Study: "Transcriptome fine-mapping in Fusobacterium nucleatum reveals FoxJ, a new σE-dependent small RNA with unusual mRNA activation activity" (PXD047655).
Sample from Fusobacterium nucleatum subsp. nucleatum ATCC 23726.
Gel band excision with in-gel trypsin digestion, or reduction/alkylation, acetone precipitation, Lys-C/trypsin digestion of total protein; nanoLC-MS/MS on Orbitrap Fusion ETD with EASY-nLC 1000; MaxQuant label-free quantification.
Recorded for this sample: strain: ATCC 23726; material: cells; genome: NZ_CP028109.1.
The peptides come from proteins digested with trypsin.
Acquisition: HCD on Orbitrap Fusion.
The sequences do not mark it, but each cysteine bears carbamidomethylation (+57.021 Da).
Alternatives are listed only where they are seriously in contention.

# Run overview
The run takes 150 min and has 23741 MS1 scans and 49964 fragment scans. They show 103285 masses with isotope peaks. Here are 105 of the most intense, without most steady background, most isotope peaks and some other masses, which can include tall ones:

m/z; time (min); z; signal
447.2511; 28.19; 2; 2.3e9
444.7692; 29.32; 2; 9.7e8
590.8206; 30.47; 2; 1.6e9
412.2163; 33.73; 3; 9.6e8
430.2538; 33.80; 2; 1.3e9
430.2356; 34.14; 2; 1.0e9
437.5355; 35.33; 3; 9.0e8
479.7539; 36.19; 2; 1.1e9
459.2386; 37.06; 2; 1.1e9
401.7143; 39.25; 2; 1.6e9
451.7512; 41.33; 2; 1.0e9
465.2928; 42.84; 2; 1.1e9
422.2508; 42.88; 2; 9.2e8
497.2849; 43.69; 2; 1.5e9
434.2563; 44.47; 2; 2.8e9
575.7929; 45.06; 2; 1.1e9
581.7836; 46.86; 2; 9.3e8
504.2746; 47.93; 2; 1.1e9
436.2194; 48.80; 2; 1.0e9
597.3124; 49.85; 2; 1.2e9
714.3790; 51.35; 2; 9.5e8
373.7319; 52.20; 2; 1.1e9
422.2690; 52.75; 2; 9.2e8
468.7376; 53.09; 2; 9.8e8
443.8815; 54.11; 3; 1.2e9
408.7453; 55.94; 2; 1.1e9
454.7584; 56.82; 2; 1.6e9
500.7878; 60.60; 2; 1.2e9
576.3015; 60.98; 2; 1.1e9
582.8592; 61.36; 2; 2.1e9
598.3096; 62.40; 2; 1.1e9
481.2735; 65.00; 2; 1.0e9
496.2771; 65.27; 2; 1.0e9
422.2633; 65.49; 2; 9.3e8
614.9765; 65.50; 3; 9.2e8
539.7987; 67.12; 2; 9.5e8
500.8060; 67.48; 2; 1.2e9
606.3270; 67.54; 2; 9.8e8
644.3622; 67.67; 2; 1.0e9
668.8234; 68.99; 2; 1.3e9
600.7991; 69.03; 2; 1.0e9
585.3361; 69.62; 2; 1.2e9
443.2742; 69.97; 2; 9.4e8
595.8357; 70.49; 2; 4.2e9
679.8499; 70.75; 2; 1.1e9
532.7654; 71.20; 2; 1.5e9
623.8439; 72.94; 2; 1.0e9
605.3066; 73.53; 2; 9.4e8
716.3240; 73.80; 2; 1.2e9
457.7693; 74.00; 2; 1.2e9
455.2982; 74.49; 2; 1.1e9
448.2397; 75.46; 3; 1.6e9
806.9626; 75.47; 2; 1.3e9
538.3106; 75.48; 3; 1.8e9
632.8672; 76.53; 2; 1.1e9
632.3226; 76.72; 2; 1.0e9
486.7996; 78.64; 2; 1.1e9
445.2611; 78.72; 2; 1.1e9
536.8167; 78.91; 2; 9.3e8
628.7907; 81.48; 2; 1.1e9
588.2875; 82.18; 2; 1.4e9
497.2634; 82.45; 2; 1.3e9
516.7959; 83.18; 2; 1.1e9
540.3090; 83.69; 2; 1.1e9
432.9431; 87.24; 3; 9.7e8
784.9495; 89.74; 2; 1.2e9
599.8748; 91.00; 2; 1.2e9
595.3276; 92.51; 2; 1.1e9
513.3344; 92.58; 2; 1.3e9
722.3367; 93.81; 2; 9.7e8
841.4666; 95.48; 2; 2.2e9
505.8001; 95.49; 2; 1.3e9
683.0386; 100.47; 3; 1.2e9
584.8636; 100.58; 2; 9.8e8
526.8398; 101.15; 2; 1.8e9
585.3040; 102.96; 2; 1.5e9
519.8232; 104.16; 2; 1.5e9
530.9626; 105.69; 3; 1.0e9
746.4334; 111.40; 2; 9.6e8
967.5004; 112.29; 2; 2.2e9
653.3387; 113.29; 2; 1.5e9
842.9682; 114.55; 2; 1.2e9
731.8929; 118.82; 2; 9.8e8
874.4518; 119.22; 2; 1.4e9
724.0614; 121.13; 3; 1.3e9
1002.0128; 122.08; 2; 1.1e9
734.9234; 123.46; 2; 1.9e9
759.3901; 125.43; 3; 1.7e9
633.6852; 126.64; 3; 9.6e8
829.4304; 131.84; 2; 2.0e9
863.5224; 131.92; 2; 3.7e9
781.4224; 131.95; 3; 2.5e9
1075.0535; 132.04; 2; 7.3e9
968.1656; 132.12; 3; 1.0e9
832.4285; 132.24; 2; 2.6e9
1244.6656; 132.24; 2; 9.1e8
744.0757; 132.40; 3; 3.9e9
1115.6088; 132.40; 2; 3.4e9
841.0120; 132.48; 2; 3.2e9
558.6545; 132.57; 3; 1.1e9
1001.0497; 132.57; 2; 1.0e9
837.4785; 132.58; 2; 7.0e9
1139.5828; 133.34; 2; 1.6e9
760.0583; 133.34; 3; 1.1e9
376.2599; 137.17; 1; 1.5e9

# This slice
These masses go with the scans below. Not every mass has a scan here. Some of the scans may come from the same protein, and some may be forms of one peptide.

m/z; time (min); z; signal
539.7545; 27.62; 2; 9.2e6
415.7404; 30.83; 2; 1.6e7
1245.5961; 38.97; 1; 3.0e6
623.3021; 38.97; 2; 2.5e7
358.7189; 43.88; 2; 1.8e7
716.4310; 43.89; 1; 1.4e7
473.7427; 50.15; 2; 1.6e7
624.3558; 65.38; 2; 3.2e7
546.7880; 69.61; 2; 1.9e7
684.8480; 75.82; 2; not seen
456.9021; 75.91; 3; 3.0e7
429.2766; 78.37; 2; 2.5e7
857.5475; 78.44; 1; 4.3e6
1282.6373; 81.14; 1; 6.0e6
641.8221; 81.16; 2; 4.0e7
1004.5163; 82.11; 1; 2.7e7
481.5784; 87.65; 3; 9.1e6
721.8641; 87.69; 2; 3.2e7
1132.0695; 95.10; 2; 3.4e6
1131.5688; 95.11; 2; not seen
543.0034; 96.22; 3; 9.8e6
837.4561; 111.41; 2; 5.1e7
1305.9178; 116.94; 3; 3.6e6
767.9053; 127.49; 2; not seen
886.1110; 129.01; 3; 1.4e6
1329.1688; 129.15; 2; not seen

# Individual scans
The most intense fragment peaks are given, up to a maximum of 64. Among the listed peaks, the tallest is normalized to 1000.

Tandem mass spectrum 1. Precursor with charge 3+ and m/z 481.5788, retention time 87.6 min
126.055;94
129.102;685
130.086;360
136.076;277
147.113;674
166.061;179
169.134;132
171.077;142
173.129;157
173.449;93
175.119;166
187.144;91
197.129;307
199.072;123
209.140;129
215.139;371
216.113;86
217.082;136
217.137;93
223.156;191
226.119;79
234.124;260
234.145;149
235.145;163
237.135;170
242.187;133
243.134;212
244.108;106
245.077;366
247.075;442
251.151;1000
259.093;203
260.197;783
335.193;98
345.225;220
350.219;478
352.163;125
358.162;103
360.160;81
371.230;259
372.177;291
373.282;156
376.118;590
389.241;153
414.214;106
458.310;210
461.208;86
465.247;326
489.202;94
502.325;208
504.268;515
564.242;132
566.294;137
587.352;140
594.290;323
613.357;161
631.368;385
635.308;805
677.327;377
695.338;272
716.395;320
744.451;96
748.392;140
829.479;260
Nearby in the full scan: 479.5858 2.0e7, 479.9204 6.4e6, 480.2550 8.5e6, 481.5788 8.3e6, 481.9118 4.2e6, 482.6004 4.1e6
Ranked matches:
1. LHVDETLMDELK - near certain
From: Signal recognition particle protein (ffh, D5RDD1)
Ions assigned: 251.15 [b2], 635.31 [y5], 260.20 [y2], 129.10 [y1-H2O], 147.11 [y1], 376.12 [MDE internal], 504.27 [y4], 350.22 [b3], 247.08 [MD internal], 677.33 [b6-H2O], 215.14 [TL internal], 245.08 [DE internal], 130.09 [y1-NH3], 465.25 [b4], 594.29 [b5], 197.13 [TL-H2O internal], 695.34 [b6], 371.23 [y3-H2O], 223.16 [a2], 237.14 [HV internal], 389.24 [y3], 748.39 [y6], 566.29 [a5], 217.08 [DE-CO internal], 242.19 [y2-H2O], 209.14 [HV-CO internal], 352.16 [HVD internal], 358.16 [DEL internal], 489.20 [LMDE internal], 187.14 [TL-CO internal], 461.21 [TLMD internal], 360.16 [LMD internal]
Probably mixed in: EIMNKLEELGIR, charge 3, m/z 482.27; its peaks: 175.12 [y1], 243.13 [b2], 345.23 [y3], 458.31 [y4], 587.35 [y5], 716.40 [y6], 829.48 [y7]

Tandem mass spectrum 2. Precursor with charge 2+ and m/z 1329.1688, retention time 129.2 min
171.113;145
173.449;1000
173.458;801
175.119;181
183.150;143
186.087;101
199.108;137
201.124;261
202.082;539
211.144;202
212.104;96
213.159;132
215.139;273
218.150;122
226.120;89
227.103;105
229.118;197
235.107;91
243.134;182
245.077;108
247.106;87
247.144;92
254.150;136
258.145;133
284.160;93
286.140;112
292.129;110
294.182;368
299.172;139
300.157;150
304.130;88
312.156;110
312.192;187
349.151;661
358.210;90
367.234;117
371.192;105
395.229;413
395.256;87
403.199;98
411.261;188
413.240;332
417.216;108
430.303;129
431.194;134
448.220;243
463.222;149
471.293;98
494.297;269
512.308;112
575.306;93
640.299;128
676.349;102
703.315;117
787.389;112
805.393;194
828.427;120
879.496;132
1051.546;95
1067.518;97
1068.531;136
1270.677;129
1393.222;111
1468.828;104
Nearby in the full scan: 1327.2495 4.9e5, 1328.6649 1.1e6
Ranked matches:
1. TPITVISAQSEYALDYVETIDEAK picked at isotope +1 - very likely
From: histidine kinase (HMPREF0397_0230, D5RAJ5)
Ions assigned: 395.23 [b4-H2O], 294.18 [b3-H2O], 413.24 [b4], 494.30 [b5-H2O], 201.12 [y2-NH3], 805.39 [y7], 411.26 [PITV internal], 312.19 [b3], 300.16 [ALD internal], 463.22 [YALD internal], 171.11 [a2], 199.11 [b2], 218.15 [y2], 787.39 [y7-H2O], 512.31 [b5], 676.35 [y6], 1067.52 [y9], 575.31 [y5]

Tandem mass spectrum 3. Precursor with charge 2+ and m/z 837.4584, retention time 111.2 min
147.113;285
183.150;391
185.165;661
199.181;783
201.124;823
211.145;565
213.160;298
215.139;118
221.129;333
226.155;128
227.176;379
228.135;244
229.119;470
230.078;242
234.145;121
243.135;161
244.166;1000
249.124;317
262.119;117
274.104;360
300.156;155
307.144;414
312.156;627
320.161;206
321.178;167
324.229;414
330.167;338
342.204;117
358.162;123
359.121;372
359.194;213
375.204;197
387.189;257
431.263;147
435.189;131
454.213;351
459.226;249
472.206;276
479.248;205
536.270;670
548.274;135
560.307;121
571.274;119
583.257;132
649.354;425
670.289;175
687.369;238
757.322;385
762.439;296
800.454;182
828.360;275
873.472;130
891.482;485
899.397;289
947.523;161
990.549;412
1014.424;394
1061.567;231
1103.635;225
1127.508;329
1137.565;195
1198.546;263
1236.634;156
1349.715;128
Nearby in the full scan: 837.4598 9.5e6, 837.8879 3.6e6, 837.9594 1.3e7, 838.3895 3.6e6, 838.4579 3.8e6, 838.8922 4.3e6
Ranked matches:
1. LVNDELVELLGGTSSK - very likely
From: Signal recognition particle protein (ffh, D5RDD1)
Ions assigned: 536.27 [y6], 185.17 [a2], 891.48 [y9], 649.35 [y7], 990.55 [y10], 359.12 [NDE internal], 213.16 [b2], 762.44 [y8], 147.11 [y1], 472.21 [NDEL internal], 228.14 [LGG internal], 1103.64 [y11], 479.25 [y5], 321.18 [y3], 873.47 [y9-H2O], 358.16 [DEL internal], 234.15 [y2], 571.27 [b5], 342.20 [ELV internal]

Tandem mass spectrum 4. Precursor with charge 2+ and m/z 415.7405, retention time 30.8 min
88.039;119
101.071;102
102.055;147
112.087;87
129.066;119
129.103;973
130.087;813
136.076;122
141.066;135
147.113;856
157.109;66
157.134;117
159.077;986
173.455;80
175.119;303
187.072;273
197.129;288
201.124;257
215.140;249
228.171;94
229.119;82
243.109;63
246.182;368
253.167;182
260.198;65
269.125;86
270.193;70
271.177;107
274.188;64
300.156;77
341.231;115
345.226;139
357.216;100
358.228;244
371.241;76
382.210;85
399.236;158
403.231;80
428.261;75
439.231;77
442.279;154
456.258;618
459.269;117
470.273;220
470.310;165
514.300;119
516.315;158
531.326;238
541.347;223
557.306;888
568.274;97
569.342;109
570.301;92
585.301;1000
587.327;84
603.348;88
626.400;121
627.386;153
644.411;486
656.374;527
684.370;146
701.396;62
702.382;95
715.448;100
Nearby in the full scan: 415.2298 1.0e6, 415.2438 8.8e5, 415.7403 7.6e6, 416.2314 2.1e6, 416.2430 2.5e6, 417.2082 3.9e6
Ranked matches:
1. DALREVK - near certain
From: Signal recognition particle protein (ffh, D5RDD1)
Ions assigned: 585.30 [b5], 159.08 [a2], 129.10 [y1-H2O], 557.31 [a5], 147.11 [y1], 130.09 [y1-NH3], 456.26 [b4], 656.37 [a6], 644.41 [y5], 246.18 [y2], 187.07 [b2], 201.12 [EV-CO internal], 358.23 [y6^2], 531.33 [y4], 470.27 [ALRE internal], 399.24 [LRE internal], 627.39 [y5-NH3], 102.06 [E immonium], 684.37 [b6], 626.40 [y5-H2O], 514.30 [y4-NH3], 88.04 [a1], 341.23 [ALR internal], 357.22 [y3-H2O], 715.45 [y6], 568.27 [b5-NH3], 228.17 [y2-H2O], 112.09 [R-NH3 immonium], 229.12 [EV internal], 439.23 [b4-NH3], 300.16 [b3], 428.26 [a4], 270.19 [LR internal]

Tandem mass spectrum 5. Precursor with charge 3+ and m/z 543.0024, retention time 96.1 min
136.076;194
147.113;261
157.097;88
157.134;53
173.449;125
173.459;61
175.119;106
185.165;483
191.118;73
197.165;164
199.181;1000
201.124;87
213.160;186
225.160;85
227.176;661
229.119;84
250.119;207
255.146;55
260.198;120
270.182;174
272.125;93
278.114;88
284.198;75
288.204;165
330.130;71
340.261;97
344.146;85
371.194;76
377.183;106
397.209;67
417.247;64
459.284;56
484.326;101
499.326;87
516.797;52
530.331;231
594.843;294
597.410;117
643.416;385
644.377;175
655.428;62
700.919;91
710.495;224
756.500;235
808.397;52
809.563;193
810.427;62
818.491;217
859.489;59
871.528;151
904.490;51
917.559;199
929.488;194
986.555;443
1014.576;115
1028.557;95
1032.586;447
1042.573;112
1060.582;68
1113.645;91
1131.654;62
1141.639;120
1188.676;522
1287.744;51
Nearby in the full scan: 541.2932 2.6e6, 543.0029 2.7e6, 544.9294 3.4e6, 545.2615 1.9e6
Ranked matches:
1. LLLVGVDVYRPAAIK - near certain
From: Signal recognition particle protein (ffh, D5RDD1)
Ions assigned: 199.18 [a2], 227.18 [b2], 1188.68 [y11], 185.17 [LV-CO internal], 1032.59 [y9], 594.84 [y11^2], 147.11 [y1], 818.49 [y7], 917.56 [y8], 136.08 [Y immonium], 213.16 [LV internal], 644.38 [y12^2], 270.18 [LVG internal], 260.20 [y2], 1014.58 [y9-H2O], 340.26 [b3], 272.13 [GVD internal], 700.92 [y13^2], 1113.65 [y10-H2O], 157.10 [VG internal], 499.33 [y5], 371.19 [VGVD internal], 1131.65 [y10], 655.43 [y6], 459.28 [y8^2], 516.80 [y9^2], 1287.74 [y12]

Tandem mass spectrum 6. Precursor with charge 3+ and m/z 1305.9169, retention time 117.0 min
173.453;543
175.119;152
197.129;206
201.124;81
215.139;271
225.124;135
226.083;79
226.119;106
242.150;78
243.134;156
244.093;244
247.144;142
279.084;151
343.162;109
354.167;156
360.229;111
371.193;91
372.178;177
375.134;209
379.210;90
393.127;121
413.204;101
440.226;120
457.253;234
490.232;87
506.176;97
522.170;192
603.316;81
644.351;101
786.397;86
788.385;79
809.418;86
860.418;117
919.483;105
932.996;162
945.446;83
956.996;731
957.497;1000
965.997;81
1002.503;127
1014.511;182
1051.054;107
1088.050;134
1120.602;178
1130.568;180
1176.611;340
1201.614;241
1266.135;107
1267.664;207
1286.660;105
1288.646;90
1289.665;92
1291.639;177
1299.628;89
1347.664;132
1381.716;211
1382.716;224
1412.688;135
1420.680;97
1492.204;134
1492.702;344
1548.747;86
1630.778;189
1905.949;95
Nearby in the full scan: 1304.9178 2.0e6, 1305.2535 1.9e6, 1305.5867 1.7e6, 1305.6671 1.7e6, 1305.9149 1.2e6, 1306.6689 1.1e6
Ranked matches: unknown

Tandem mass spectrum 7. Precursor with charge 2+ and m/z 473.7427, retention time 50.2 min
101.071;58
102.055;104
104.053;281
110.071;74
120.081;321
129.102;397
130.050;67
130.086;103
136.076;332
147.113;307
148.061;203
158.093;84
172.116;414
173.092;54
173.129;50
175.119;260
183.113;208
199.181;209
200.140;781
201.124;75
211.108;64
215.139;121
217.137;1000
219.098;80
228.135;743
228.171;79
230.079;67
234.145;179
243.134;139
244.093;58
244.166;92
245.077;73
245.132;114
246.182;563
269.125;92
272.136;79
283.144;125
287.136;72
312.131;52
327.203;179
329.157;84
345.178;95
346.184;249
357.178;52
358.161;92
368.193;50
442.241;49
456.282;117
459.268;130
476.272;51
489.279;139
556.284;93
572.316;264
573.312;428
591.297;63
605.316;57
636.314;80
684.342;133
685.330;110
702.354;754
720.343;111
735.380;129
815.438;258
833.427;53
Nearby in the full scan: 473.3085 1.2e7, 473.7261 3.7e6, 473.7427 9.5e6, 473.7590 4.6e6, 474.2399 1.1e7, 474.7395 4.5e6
Ranked matches:
1. MLENLGNR - near certain
From: Signal recognition particle protein (ffh, D5RDD1)
Ions assigned: 217.14 [a2], 702.35 [y6], 573.31 [y5], 104.05 [M immonium], 175.12 [y1], 815.44 [y7], 346.18 [y3], 684.34 [y6-H2O], 459.27 [y4], 245.13 [b2], 685.33 [y6-NH3], 102.06 [E immonium], 556.28 [y5-NH3], 329.16 [y3-NH3], 158.09 [y1-NH3], 272.14 [y2-NH3], 357.18 [LEN internal], 442.24 [y4-NH3]
Probably mixed in: IIEDLESK, charge 2, m/z 473.76; its peaks: 147.11 [y1], 234.15 [y2], 476.27 [y4], 591.30 [y5], 720.34 [y6], 833.43 [y7]

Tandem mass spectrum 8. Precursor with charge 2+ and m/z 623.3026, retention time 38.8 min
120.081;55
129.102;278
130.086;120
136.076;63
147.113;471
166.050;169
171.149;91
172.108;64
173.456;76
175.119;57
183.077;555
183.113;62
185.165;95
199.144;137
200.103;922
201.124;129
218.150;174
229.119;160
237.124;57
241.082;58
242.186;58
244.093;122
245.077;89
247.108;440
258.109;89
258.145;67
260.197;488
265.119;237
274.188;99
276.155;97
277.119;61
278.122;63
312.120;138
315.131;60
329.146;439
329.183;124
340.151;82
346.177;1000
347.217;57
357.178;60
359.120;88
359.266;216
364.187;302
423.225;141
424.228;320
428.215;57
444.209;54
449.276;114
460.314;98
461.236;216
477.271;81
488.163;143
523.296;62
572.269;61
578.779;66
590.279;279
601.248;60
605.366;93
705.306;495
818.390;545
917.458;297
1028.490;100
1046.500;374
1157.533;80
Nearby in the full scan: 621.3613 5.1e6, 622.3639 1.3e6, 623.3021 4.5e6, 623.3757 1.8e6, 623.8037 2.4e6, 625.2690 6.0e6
Ranked matches:
1. AQEVIDENEAK - near certain
From: Signal recognition particle protein (ffh, D5RDD1)
Ions assigned: 200.10 [b2], 183.08 [b2-NH3], 818.39 [y7], 705.31 [y6], 147.11 [y1], 329.15 [b3], 1046.50 [y9], 917.46 [y8], 590.28 [y5], 129.10 [y1-H2O], 461.24 [y4], 218.15 [y2], 229.12 [EV internal], 488.16 [DENE internal], 312.12 [b3-NH3], 201.12 [y2-NH3], 329.18 [y3-H2O], 244.09 [EN internal], 130.09 [y1-NH3], 1028.49 [y9-H2O], 258.11 [QE internal], 245.08 [DE internal], 359.12 [DEN internal], 1157.53 [y10-NH3], 578.78 [y10-H2O^2], 172.11 [a2], 572.27 [y5-H2O], 357.18 [QEV internal], 315.13 [NEA internal], 428.22 [b4], 444.21 [y4-NH3]

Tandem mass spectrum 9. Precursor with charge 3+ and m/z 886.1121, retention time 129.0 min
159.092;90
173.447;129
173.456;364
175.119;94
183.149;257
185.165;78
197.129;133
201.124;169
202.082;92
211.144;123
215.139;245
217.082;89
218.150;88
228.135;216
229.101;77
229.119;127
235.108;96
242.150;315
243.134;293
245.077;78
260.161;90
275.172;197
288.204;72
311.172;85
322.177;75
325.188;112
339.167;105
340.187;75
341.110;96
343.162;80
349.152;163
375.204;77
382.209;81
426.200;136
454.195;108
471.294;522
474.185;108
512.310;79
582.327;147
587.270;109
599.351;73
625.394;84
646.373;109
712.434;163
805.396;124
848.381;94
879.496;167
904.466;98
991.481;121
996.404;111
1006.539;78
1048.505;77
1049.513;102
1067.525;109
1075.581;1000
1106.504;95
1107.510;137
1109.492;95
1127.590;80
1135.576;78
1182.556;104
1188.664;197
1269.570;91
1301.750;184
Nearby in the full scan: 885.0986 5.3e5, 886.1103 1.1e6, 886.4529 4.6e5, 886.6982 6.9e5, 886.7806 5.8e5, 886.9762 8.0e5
Ranked matches:
1. TPITVISAQSEYALDYVETIDEAK - very likely
From: histidine kinase (HMPREF0397_0230, D5RAJ5)
Ions assigned: 201.12 [y2-NH3], 805.40 [y7], 1067.53 [y9], 1182.56 [y10], 1049.51 [y9-H2O], 904.47 [y8], 218.15 [y2], 625.39 [b6], 1127.59 [b11], 512.31 [b5]

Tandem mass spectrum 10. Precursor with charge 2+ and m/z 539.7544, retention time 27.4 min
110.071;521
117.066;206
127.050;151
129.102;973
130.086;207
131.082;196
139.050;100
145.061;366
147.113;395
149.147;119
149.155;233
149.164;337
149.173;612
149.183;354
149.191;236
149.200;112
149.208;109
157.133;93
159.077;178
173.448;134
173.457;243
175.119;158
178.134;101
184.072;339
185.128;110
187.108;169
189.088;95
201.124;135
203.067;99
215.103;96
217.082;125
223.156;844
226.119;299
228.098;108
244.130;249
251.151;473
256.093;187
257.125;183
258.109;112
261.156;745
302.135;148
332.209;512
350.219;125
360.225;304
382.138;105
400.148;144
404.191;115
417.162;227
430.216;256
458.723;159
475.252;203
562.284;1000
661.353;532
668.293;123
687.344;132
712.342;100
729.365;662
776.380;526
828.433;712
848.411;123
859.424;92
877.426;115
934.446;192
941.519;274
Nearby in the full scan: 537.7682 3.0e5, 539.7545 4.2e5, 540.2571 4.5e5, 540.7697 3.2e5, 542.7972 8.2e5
Ranked matches:
1. GSGTDVSDVNK - near certain
From: Signal recognition particle protein (ffh, D5RDD1)
Ions assigned: 562.28 [y5], 129.10 [y1-H2O], 261.16 [y2], 661.35 [y6], 776.38 [y7], 147.11 [y1], 145.06 [b2], 184.07 [b3-H2O], 360.23 [y3], 430.22 [y8-H2O^2], 244.13 [y2-NH3], 417.16 [DVSD internal], 130.09 [y1-NH3], 117.07 [a2], 475.25 [y4], 934.45 [y9], 458.72 [y9-H2O^2], 127.05 [b2-H2O], 302.14 [DVS internal], 400.15 [b5-H2O], 877.43 [y8], 859.42 [y8-H2O]

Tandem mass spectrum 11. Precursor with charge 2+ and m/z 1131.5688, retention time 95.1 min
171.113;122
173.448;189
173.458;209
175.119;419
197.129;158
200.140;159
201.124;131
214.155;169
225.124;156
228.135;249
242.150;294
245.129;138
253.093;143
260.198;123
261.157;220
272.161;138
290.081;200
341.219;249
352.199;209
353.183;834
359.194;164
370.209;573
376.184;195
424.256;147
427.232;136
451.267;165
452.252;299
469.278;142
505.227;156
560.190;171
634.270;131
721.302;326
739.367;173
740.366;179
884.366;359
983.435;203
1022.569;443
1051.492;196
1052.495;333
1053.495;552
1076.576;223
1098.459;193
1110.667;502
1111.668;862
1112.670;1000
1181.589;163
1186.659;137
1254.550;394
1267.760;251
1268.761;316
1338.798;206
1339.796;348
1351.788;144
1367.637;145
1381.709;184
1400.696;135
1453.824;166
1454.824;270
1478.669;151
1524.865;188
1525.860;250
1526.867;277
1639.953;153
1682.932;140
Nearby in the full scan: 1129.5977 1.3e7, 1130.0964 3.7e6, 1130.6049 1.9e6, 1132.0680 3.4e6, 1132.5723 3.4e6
Ranked matches:
1. QLQVLGQQIGVDVYSEEDNK - near certain
From: Signal recognition particle protein (ffh, D5RDD1)
Ions assigned: 353.18 [b3-NH3], 370.21 [b3], 1254.55 [y11], 884.37 [y7], 721.30 [y6], 452.25 [b4-NH3], 242.15 [b2], 341.22 [LQV internal], 261.16 [y2], 352.20 [b3-H2O], 983.44 [y8], 376.18 [y3], 1098.46 [y9], 214.16 [a2], 451.27 [b4-H2O], 225.12 [b2-NH3], 505.23 [y4], 1478.67 [y13-NH3], 1367.64 [y12], 469.28 [b4], 427.23 [LGQQ internal], 634.27 [y5]

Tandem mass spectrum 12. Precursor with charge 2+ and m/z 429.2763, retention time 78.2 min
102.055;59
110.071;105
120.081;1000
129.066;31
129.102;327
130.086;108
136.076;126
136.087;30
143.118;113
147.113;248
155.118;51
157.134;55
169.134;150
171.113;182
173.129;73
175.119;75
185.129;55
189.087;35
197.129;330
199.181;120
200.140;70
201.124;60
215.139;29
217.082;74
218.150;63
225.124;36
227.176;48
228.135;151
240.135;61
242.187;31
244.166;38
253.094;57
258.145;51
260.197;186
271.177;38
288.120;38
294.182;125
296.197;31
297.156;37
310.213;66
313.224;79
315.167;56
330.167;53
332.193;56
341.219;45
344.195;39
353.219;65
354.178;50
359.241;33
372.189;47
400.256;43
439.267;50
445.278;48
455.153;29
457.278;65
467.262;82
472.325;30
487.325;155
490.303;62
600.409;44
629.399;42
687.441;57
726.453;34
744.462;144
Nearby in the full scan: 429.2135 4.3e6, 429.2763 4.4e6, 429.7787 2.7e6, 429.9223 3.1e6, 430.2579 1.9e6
Ranked matches:
1. LGSLGGILK - near certain
From: Signal recognition particle protein (ffh, D5RDD1)
Ions assigned: 129.10 [y1-H2O], 147.11 [y1], 260.20 [y2], 171.11 [b2], 487.33 [y5], 228.14 [LGG internal], 744.46 [y8], 143.12 [a2], 130.09 [y1-NH3], 467.26 [b6-H2O], 353.22 [b4-H2O], 240.14 [b3-H2O], 687.44 [y7], 315.17 [GSLG internal], 258.15 [b3], 341.22 [LGGI internal], 600.41 [y6], 244.17 [y5^2], 726.45 [y8-H2O], 242.19 [y2-H2O]

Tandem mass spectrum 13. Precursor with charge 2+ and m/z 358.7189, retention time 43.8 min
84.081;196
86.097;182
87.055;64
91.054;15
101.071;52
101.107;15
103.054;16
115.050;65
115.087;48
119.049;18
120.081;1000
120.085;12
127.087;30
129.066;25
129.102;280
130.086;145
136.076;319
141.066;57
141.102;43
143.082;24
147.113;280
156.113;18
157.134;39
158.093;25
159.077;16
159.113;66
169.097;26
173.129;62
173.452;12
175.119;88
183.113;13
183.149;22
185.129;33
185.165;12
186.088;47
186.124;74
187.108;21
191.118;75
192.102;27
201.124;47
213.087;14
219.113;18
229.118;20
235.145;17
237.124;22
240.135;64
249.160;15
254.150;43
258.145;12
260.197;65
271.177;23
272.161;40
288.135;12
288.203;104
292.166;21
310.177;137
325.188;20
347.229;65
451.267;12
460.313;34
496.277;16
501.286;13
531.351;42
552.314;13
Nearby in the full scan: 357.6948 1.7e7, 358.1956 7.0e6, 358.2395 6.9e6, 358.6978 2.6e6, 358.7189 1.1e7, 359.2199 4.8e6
Ranked matches:
1. GGAALSIK - near certain
From: Signal recognition particle protein (ffh, D5RDD1)
Ions assigned: 147.11 [y1], 129.10 [y1-H2O], 84.08 [K-NH3 immonium], 86.10 [L/I immonium], 130.09 [y1-NH3], 115.05 [b2], 347.23 [y3], 260.20 [y2], 87.06 [a2], 186.09 [b3], 254.15 [ALS-H2O internal], 531.35 [y5], 272.16 [ALS internal], 460.31 [y4], 158.09 [a3], 101.11 [K immonium], 552.31 [b7-H2O]

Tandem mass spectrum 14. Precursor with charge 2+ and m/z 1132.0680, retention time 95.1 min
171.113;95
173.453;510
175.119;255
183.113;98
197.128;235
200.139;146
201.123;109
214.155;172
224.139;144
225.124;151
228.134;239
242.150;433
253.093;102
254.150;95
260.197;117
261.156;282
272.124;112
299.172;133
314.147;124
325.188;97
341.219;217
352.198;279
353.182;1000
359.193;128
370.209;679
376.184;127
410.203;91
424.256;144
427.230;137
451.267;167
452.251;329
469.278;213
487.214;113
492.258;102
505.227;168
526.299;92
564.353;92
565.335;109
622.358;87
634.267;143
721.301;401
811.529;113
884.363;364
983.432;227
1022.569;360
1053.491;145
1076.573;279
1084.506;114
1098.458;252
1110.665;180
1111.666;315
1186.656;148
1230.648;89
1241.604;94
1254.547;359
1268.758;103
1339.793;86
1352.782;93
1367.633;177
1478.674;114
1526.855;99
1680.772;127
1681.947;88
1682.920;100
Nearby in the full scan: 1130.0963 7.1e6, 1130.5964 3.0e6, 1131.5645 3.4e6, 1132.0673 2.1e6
Ranked matches:
1. QLQVLGQQIGVDVYSEEDNK picked at isotope +1 - very likely
From: Signal recognition particle protein (ffh, D5RDD1)
Ions assigned: 353.18 [b3-NH3], 370.21 [b3], 242.15 [b2], 721.30 [y6], 884.36 [y7], 1254.55 [y11], 452.25 [b4-NH3], 261.16 [y2], 352.20 [b3-H2O], 1098.46 [y9], 228.13 [QV internal], 983.43 [y8], 341.22 [LQV internal], 469.28 [b4], 1367.63 [y12], 214.16 [a2], 505.23 [y4], 451.27 [b4-H2O], 225.12 [b2-NH3], 200.14 [QV-CO internal], 224.14 [b2-H2O], 634.27 [y5], 427.23 [LGQQ internal], 299.17 [LGQ internal], 1680.77 [y15], 376.18 [y3], 314.15 [GQQ internal], 1478.67 [y13-NH3], 487.21 [y4-H2O], 272.12 [GVD internal], 565.34 [b5-NH3], 171.11 [LG internal], 564.35 [b5-H2O], 622.36 [b6-NH3]

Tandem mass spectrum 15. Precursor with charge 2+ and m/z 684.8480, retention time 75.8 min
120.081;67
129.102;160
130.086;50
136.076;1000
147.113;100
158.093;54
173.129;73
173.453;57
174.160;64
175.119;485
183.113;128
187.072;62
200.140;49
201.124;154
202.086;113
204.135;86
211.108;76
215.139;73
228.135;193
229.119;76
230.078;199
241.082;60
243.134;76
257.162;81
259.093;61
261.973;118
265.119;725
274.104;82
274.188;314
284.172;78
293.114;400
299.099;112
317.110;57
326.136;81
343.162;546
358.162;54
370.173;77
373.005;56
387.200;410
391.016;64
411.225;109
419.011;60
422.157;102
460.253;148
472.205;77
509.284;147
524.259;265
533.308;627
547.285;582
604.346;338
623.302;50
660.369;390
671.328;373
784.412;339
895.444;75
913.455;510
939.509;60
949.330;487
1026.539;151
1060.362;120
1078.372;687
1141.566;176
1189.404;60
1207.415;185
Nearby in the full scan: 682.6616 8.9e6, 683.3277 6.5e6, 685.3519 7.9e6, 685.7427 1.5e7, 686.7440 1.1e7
Ranked matches:
1. LNDIEIFHPDR - near certain
From: Signal recognition particle protein (ffh, D5RDD1)
Ions assigned: 343.16 [b3], 913.46 [y7], 175.12 [y1], 387.20 [y3], 671.33 [y5], 784.41 [y6], 524.26 [y4], 228.14 [b2], 1141.57 [y9], 1026.54 [y8], 326.14 [b3-NH3], 370.17 [y3-NH3], 472.21 [NDIE internal], 211.11 [b2-NH3], 895.44 [y7-H2O], 120.08 [F immonium], 158.09 [y1-NH3], 358.16 [DIE internal], 200.14 [a2]

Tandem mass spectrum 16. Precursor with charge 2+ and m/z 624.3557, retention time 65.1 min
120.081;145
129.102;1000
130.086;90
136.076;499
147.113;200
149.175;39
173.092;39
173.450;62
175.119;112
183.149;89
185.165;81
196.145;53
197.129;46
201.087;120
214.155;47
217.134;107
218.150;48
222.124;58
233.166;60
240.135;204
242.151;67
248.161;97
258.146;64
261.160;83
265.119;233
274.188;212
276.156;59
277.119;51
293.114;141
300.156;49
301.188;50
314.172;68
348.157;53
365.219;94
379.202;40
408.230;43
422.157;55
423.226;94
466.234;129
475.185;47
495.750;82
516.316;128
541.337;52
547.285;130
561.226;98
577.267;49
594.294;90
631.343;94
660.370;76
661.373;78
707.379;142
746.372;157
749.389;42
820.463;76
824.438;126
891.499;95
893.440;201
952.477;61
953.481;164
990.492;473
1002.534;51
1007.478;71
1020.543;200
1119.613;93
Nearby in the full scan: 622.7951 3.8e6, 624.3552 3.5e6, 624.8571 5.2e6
Ranked matches:
1. KVEAIIQSMTK - near certain
From: Signal recognition particle protein (ffh, D5RDD1)
Ions assigned: 129.10 [y1-H2O], 147.11 [y1], 1020.54 [y9], 707.38 [y6], 466.23 [y4], 248.16 [y2], 891.50 [y8], 1119.61 [y10], 130.09 [y1-NH3], 594.29 [y5], 820.46 [y7], 541.34 [b5], 1002.53 [y9-H2O], 577.27 [y5-NH3], 379.20 [y3]
Probably mixed in: YEEYLSGEVR, charge 2, m/z 622.79; its peaks: 175.12 [y1], 274.19 [y2], 293.11 [b2], 422.16 [b3], 547.29 [y5], 660.37 [y6], 952.48 [y8]

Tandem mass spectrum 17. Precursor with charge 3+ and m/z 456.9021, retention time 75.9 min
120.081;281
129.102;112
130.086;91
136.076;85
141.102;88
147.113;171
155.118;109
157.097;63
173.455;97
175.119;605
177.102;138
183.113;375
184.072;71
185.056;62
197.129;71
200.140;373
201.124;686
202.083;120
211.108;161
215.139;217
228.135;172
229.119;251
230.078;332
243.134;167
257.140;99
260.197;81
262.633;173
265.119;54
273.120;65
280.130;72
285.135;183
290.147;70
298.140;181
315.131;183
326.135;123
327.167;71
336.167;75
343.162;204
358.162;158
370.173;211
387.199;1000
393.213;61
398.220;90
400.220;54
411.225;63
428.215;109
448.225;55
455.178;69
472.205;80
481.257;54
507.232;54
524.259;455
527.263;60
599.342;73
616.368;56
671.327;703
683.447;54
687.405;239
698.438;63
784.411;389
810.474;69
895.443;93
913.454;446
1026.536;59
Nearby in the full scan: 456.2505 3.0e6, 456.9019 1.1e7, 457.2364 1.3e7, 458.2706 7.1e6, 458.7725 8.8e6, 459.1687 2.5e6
Same neutral mass as scan 15, in a different charge state and at about the same time. Recurring here: that scan's b3, y1, y3, y4, y5, y6, y7 and y8.
Ranked matches:
1. LNDIEIFHPDR - near certain
From: Signal recognition particle protein (ffh, D5RDD1)
Ions assigned: 387.20 [y3], 671.33 [y5], 201.12 [DI-CO internal], 175.12 [y1], 524.26 [y4], 913.45 [y7], 784.41 [y6], 200.14 [a2], 230.08 [ND internal], 120.08 [F immonium], 229.12 [DI internal], 215.14 [IE-CO internal], 370.17 [y3-NH3], 343.16 [b3], 285.14 [FH internal], 262.63 [y4^2], 228.14 [b2], 243.13 [IE internal], 211.11 [b2-NH3], 358.16 [DIE internal], 326.14 [b3-NH3], 202.08 [ND-CO internal], 257.14 [FH-CO internal], 895.44 [y7-H2O], 398.22 [IFH internal], 472.21 [NDIE internal], 336.17 [y5^2], 290.15 [y2], 273.12 [y2-NH3], 527.26 [EIFH internal], 1026.54 [y8], 448.23 [y7-H2O^2], 507.23 [y4-NH3]

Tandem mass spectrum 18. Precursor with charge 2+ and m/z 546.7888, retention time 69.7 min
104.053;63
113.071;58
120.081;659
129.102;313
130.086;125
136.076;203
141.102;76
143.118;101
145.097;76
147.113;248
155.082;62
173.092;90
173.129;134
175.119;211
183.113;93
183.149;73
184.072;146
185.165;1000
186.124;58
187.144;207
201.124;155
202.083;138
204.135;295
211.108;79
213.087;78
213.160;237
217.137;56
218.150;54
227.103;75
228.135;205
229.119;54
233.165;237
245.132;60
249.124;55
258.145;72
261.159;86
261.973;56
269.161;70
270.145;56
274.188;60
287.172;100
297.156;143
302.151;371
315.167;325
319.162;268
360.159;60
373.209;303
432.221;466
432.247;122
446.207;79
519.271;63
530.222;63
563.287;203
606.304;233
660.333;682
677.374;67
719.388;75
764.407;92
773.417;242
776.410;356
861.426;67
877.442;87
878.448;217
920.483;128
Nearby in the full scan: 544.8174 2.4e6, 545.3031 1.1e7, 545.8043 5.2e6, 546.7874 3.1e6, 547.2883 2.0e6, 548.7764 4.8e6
Ranked matches:
1. GSGLGLSMVNR picked at isotope +2 - near certain
From: histidine kinase (HMPREF0397_0230, D5RAJ5)
Ions assigned: 776.41 [y7], 315.17 [b4], 606.30 [y5], 175.12 [y1], 184.07 [b3-H2O], 297.16 [b4-H2O], 202.08 [b3], 287.17 [a4], 719.39 [y6], 519.27 [y4], 104.05 [M immonium]

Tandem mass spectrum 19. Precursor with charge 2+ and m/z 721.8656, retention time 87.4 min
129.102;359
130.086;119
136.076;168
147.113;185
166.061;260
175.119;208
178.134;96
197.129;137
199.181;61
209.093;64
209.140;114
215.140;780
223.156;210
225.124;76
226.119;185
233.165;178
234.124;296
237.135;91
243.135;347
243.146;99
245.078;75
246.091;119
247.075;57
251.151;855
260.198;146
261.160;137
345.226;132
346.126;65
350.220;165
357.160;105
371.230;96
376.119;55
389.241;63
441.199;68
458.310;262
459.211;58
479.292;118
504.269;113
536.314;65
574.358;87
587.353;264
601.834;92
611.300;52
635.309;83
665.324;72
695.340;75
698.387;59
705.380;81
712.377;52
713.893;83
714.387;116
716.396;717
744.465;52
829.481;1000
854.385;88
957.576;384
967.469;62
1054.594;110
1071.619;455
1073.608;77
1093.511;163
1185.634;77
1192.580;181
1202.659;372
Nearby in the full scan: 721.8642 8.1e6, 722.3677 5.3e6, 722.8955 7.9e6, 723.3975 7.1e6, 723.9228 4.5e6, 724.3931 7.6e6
The same neutral mass as scan 1, at another charge and at about the same time. The peaks in common include scan 1's b2, b3, b6, y1, y2, y3, y4 and y5.
Ranked matches:
1. LHVDETLMDELK - near certain
From: Signal recognition particle protein (ffh, D5RDD1)
Ions assigned: 251.15 [b2], 129.10 [y1-H2O], 223.16 [a2], 147.11 [y1], 1192.58 [y10], 350.22 [b3], 1093.51 [y9], 260.20 [y2], 130.09 [y1-NH3], 504.27 [y4], 371.23 [y3-H2O], 635.31 [y5], 695.34 [b6], 665.32 [y11^2], 346.13 [DET internal], 389.24 [y3], 459.21 [DETL internal], 376.12 [MDE internal]

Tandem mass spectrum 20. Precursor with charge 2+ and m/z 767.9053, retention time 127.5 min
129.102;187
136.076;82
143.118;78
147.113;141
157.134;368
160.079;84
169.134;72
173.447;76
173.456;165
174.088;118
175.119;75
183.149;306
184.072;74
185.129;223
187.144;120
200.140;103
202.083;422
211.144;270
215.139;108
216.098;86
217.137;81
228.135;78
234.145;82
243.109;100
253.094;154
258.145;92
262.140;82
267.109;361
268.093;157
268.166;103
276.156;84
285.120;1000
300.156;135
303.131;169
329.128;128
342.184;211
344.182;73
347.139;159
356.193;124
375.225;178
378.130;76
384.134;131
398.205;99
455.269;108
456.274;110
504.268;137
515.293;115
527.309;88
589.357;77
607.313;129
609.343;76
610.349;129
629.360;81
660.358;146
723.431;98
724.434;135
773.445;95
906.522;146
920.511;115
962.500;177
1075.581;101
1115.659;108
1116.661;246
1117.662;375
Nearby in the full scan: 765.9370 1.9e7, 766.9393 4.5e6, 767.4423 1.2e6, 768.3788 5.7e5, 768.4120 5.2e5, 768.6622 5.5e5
Ranked matches:
1. MTNLINQIMELSK - very likely
From: histidine kinase (HMPREF0397_0230, D5RAJ5)
Ions assigned: 129.10 [y1-H2O], 962.50 [y8], 347.14 [b3], 147.11 [y1], 607.31 [y5], 329.13 [b3-H2O], 1075.58 [y9], 234.15 [y2]
Probably mixed in: ALEGLEFLGVELDK, charge 2, m/z 766.92; its peaks: 185.13 [b2], 262.14 [y2], 375.23 [y3], 504.27 [y4], 660.36 [y6], 773.45 [y7], 920.51 [y8]

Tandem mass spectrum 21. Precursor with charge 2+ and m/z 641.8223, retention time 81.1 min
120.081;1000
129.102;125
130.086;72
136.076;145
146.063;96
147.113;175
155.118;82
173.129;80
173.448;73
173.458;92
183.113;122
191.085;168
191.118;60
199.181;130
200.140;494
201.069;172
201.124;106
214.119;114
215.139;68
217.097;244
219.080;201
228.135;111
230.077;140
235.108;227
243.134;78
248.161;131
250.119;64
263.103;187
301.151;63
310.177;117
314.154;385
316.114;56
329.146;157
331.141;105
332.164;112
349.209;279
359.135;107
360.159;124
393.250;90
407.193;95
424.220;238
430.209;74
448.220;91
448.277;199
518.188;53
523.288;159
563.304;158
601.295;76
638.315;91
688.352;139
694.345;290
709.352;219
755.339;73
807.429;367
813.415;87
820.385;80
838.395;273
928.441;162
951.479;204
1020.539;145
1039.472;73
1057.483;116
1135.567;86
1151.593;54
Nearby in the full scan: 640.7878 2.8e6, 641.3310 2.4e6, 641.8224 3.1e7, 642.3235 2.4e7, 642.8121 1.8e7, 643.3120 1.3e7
Ranked matches:
1. MSLLEADVNYK - near certain
From: Signal recognition particle protein (ffh, D5RDD1)
Ions assigned: 314.15 [b3-H2O], 838.40 [y7], 424.22 [y3], 709.35 [y6], 951.48 [y8], 219.08 [b2], 147.11 [y1], 201.07 [b2-H2O], 191.09 [a2], 523.29 [y4], 329.15 [DVN internal], 136.08 [Y immonium], 129.10 [y1-H2O], 310.18 [y2], 332.16 [b3], 407.19 [y3-NH3], 638.32 [y5], 820.39 [y7-H2O], 130.09 [y1-NH3], 316.11 [EAD internal], 1151.59 [y10]

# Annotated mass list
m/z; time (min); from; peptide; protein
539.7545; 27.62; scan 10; GSGTDVSDVNK; ffh
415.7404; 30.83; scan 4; DALREVK; ffh
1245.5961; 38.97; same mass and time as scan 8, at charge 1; AQEVIDENEAK; ffh
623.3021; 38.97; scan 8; AQEVIDENEAK; ffh
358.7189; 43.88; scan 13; GGAALSIK; ffh
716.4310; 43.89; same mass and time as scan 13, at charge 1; GGAALSIK; ffh
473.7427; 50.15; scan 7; MLENLGNR; ffh
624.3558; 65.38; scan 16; KVEAIIQSMTK; ffh
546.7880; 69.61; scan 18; GSGLGLSMVNR picked at isotope +2; histidine kinase (D5RAJ5)
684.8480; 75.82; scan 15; LNDIEIFHPDR; ffh
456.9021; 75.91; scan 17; LNDIEIFHPDR; ffh
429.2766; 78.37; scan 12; LGSLGGILK; ffh
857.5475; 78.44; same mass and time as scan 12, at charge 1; LGSLGGILK; ffh
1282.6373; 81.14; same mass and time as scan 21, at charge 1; MSLLEADVNYK; ffh
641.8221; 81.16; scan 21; MSLLEADVNYK; ffh
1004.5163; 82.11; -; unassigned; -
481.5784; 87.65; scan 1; LHVDETLMDELK; ffh
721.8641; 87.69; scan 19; LHVDETLMDELK; ffh
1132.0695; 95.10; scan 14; QLQVLGQQIGVDVYSEEDNK picked at isotope +1; ffh
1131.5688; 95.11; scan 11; QLQVLGQQIGVDVYSEEDNK; ffh
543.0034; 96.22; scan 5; LLLVGVDVYRPAAIK; ffh
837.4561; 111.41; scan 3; LVNDELVELLGGTSSK; ffh
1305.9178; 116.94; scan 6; unassigned; -
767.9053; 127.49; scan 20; MTNLINQIMELSK; histidine kinase (D5RAJ5)
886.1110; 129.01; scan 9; TPITVISAQSEYALDYVETIDEAK; histidine kinase (D5RAJ5)
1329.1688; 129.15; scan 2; TPITVISAQSEYALDYVETIDEAK picked at isotope +1; histidine kinase (D5RAJ5)

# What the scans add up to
- Scans 1, 3, 4, 5, 7, 8, 10, 11, 12, 13, 14, 15, 16, 17, 19 and 21: 13 peptides of Signal recognition particle protein (ffh, D5RDD1). These scans cover residues 1-8, 29-46, 77-92, 131-165, 194-205, 255-262, 278-288, 306-316, 342-350, 370-380 and 400-410 of its 444 residues.
- Scans 2, 9, 18 and 20: 3 peptides of histidine kinase (HMPREF0397_0230, D5RAJ5). These scans cover residues 240-263, 276-288 and 408-418 of its 445 residues.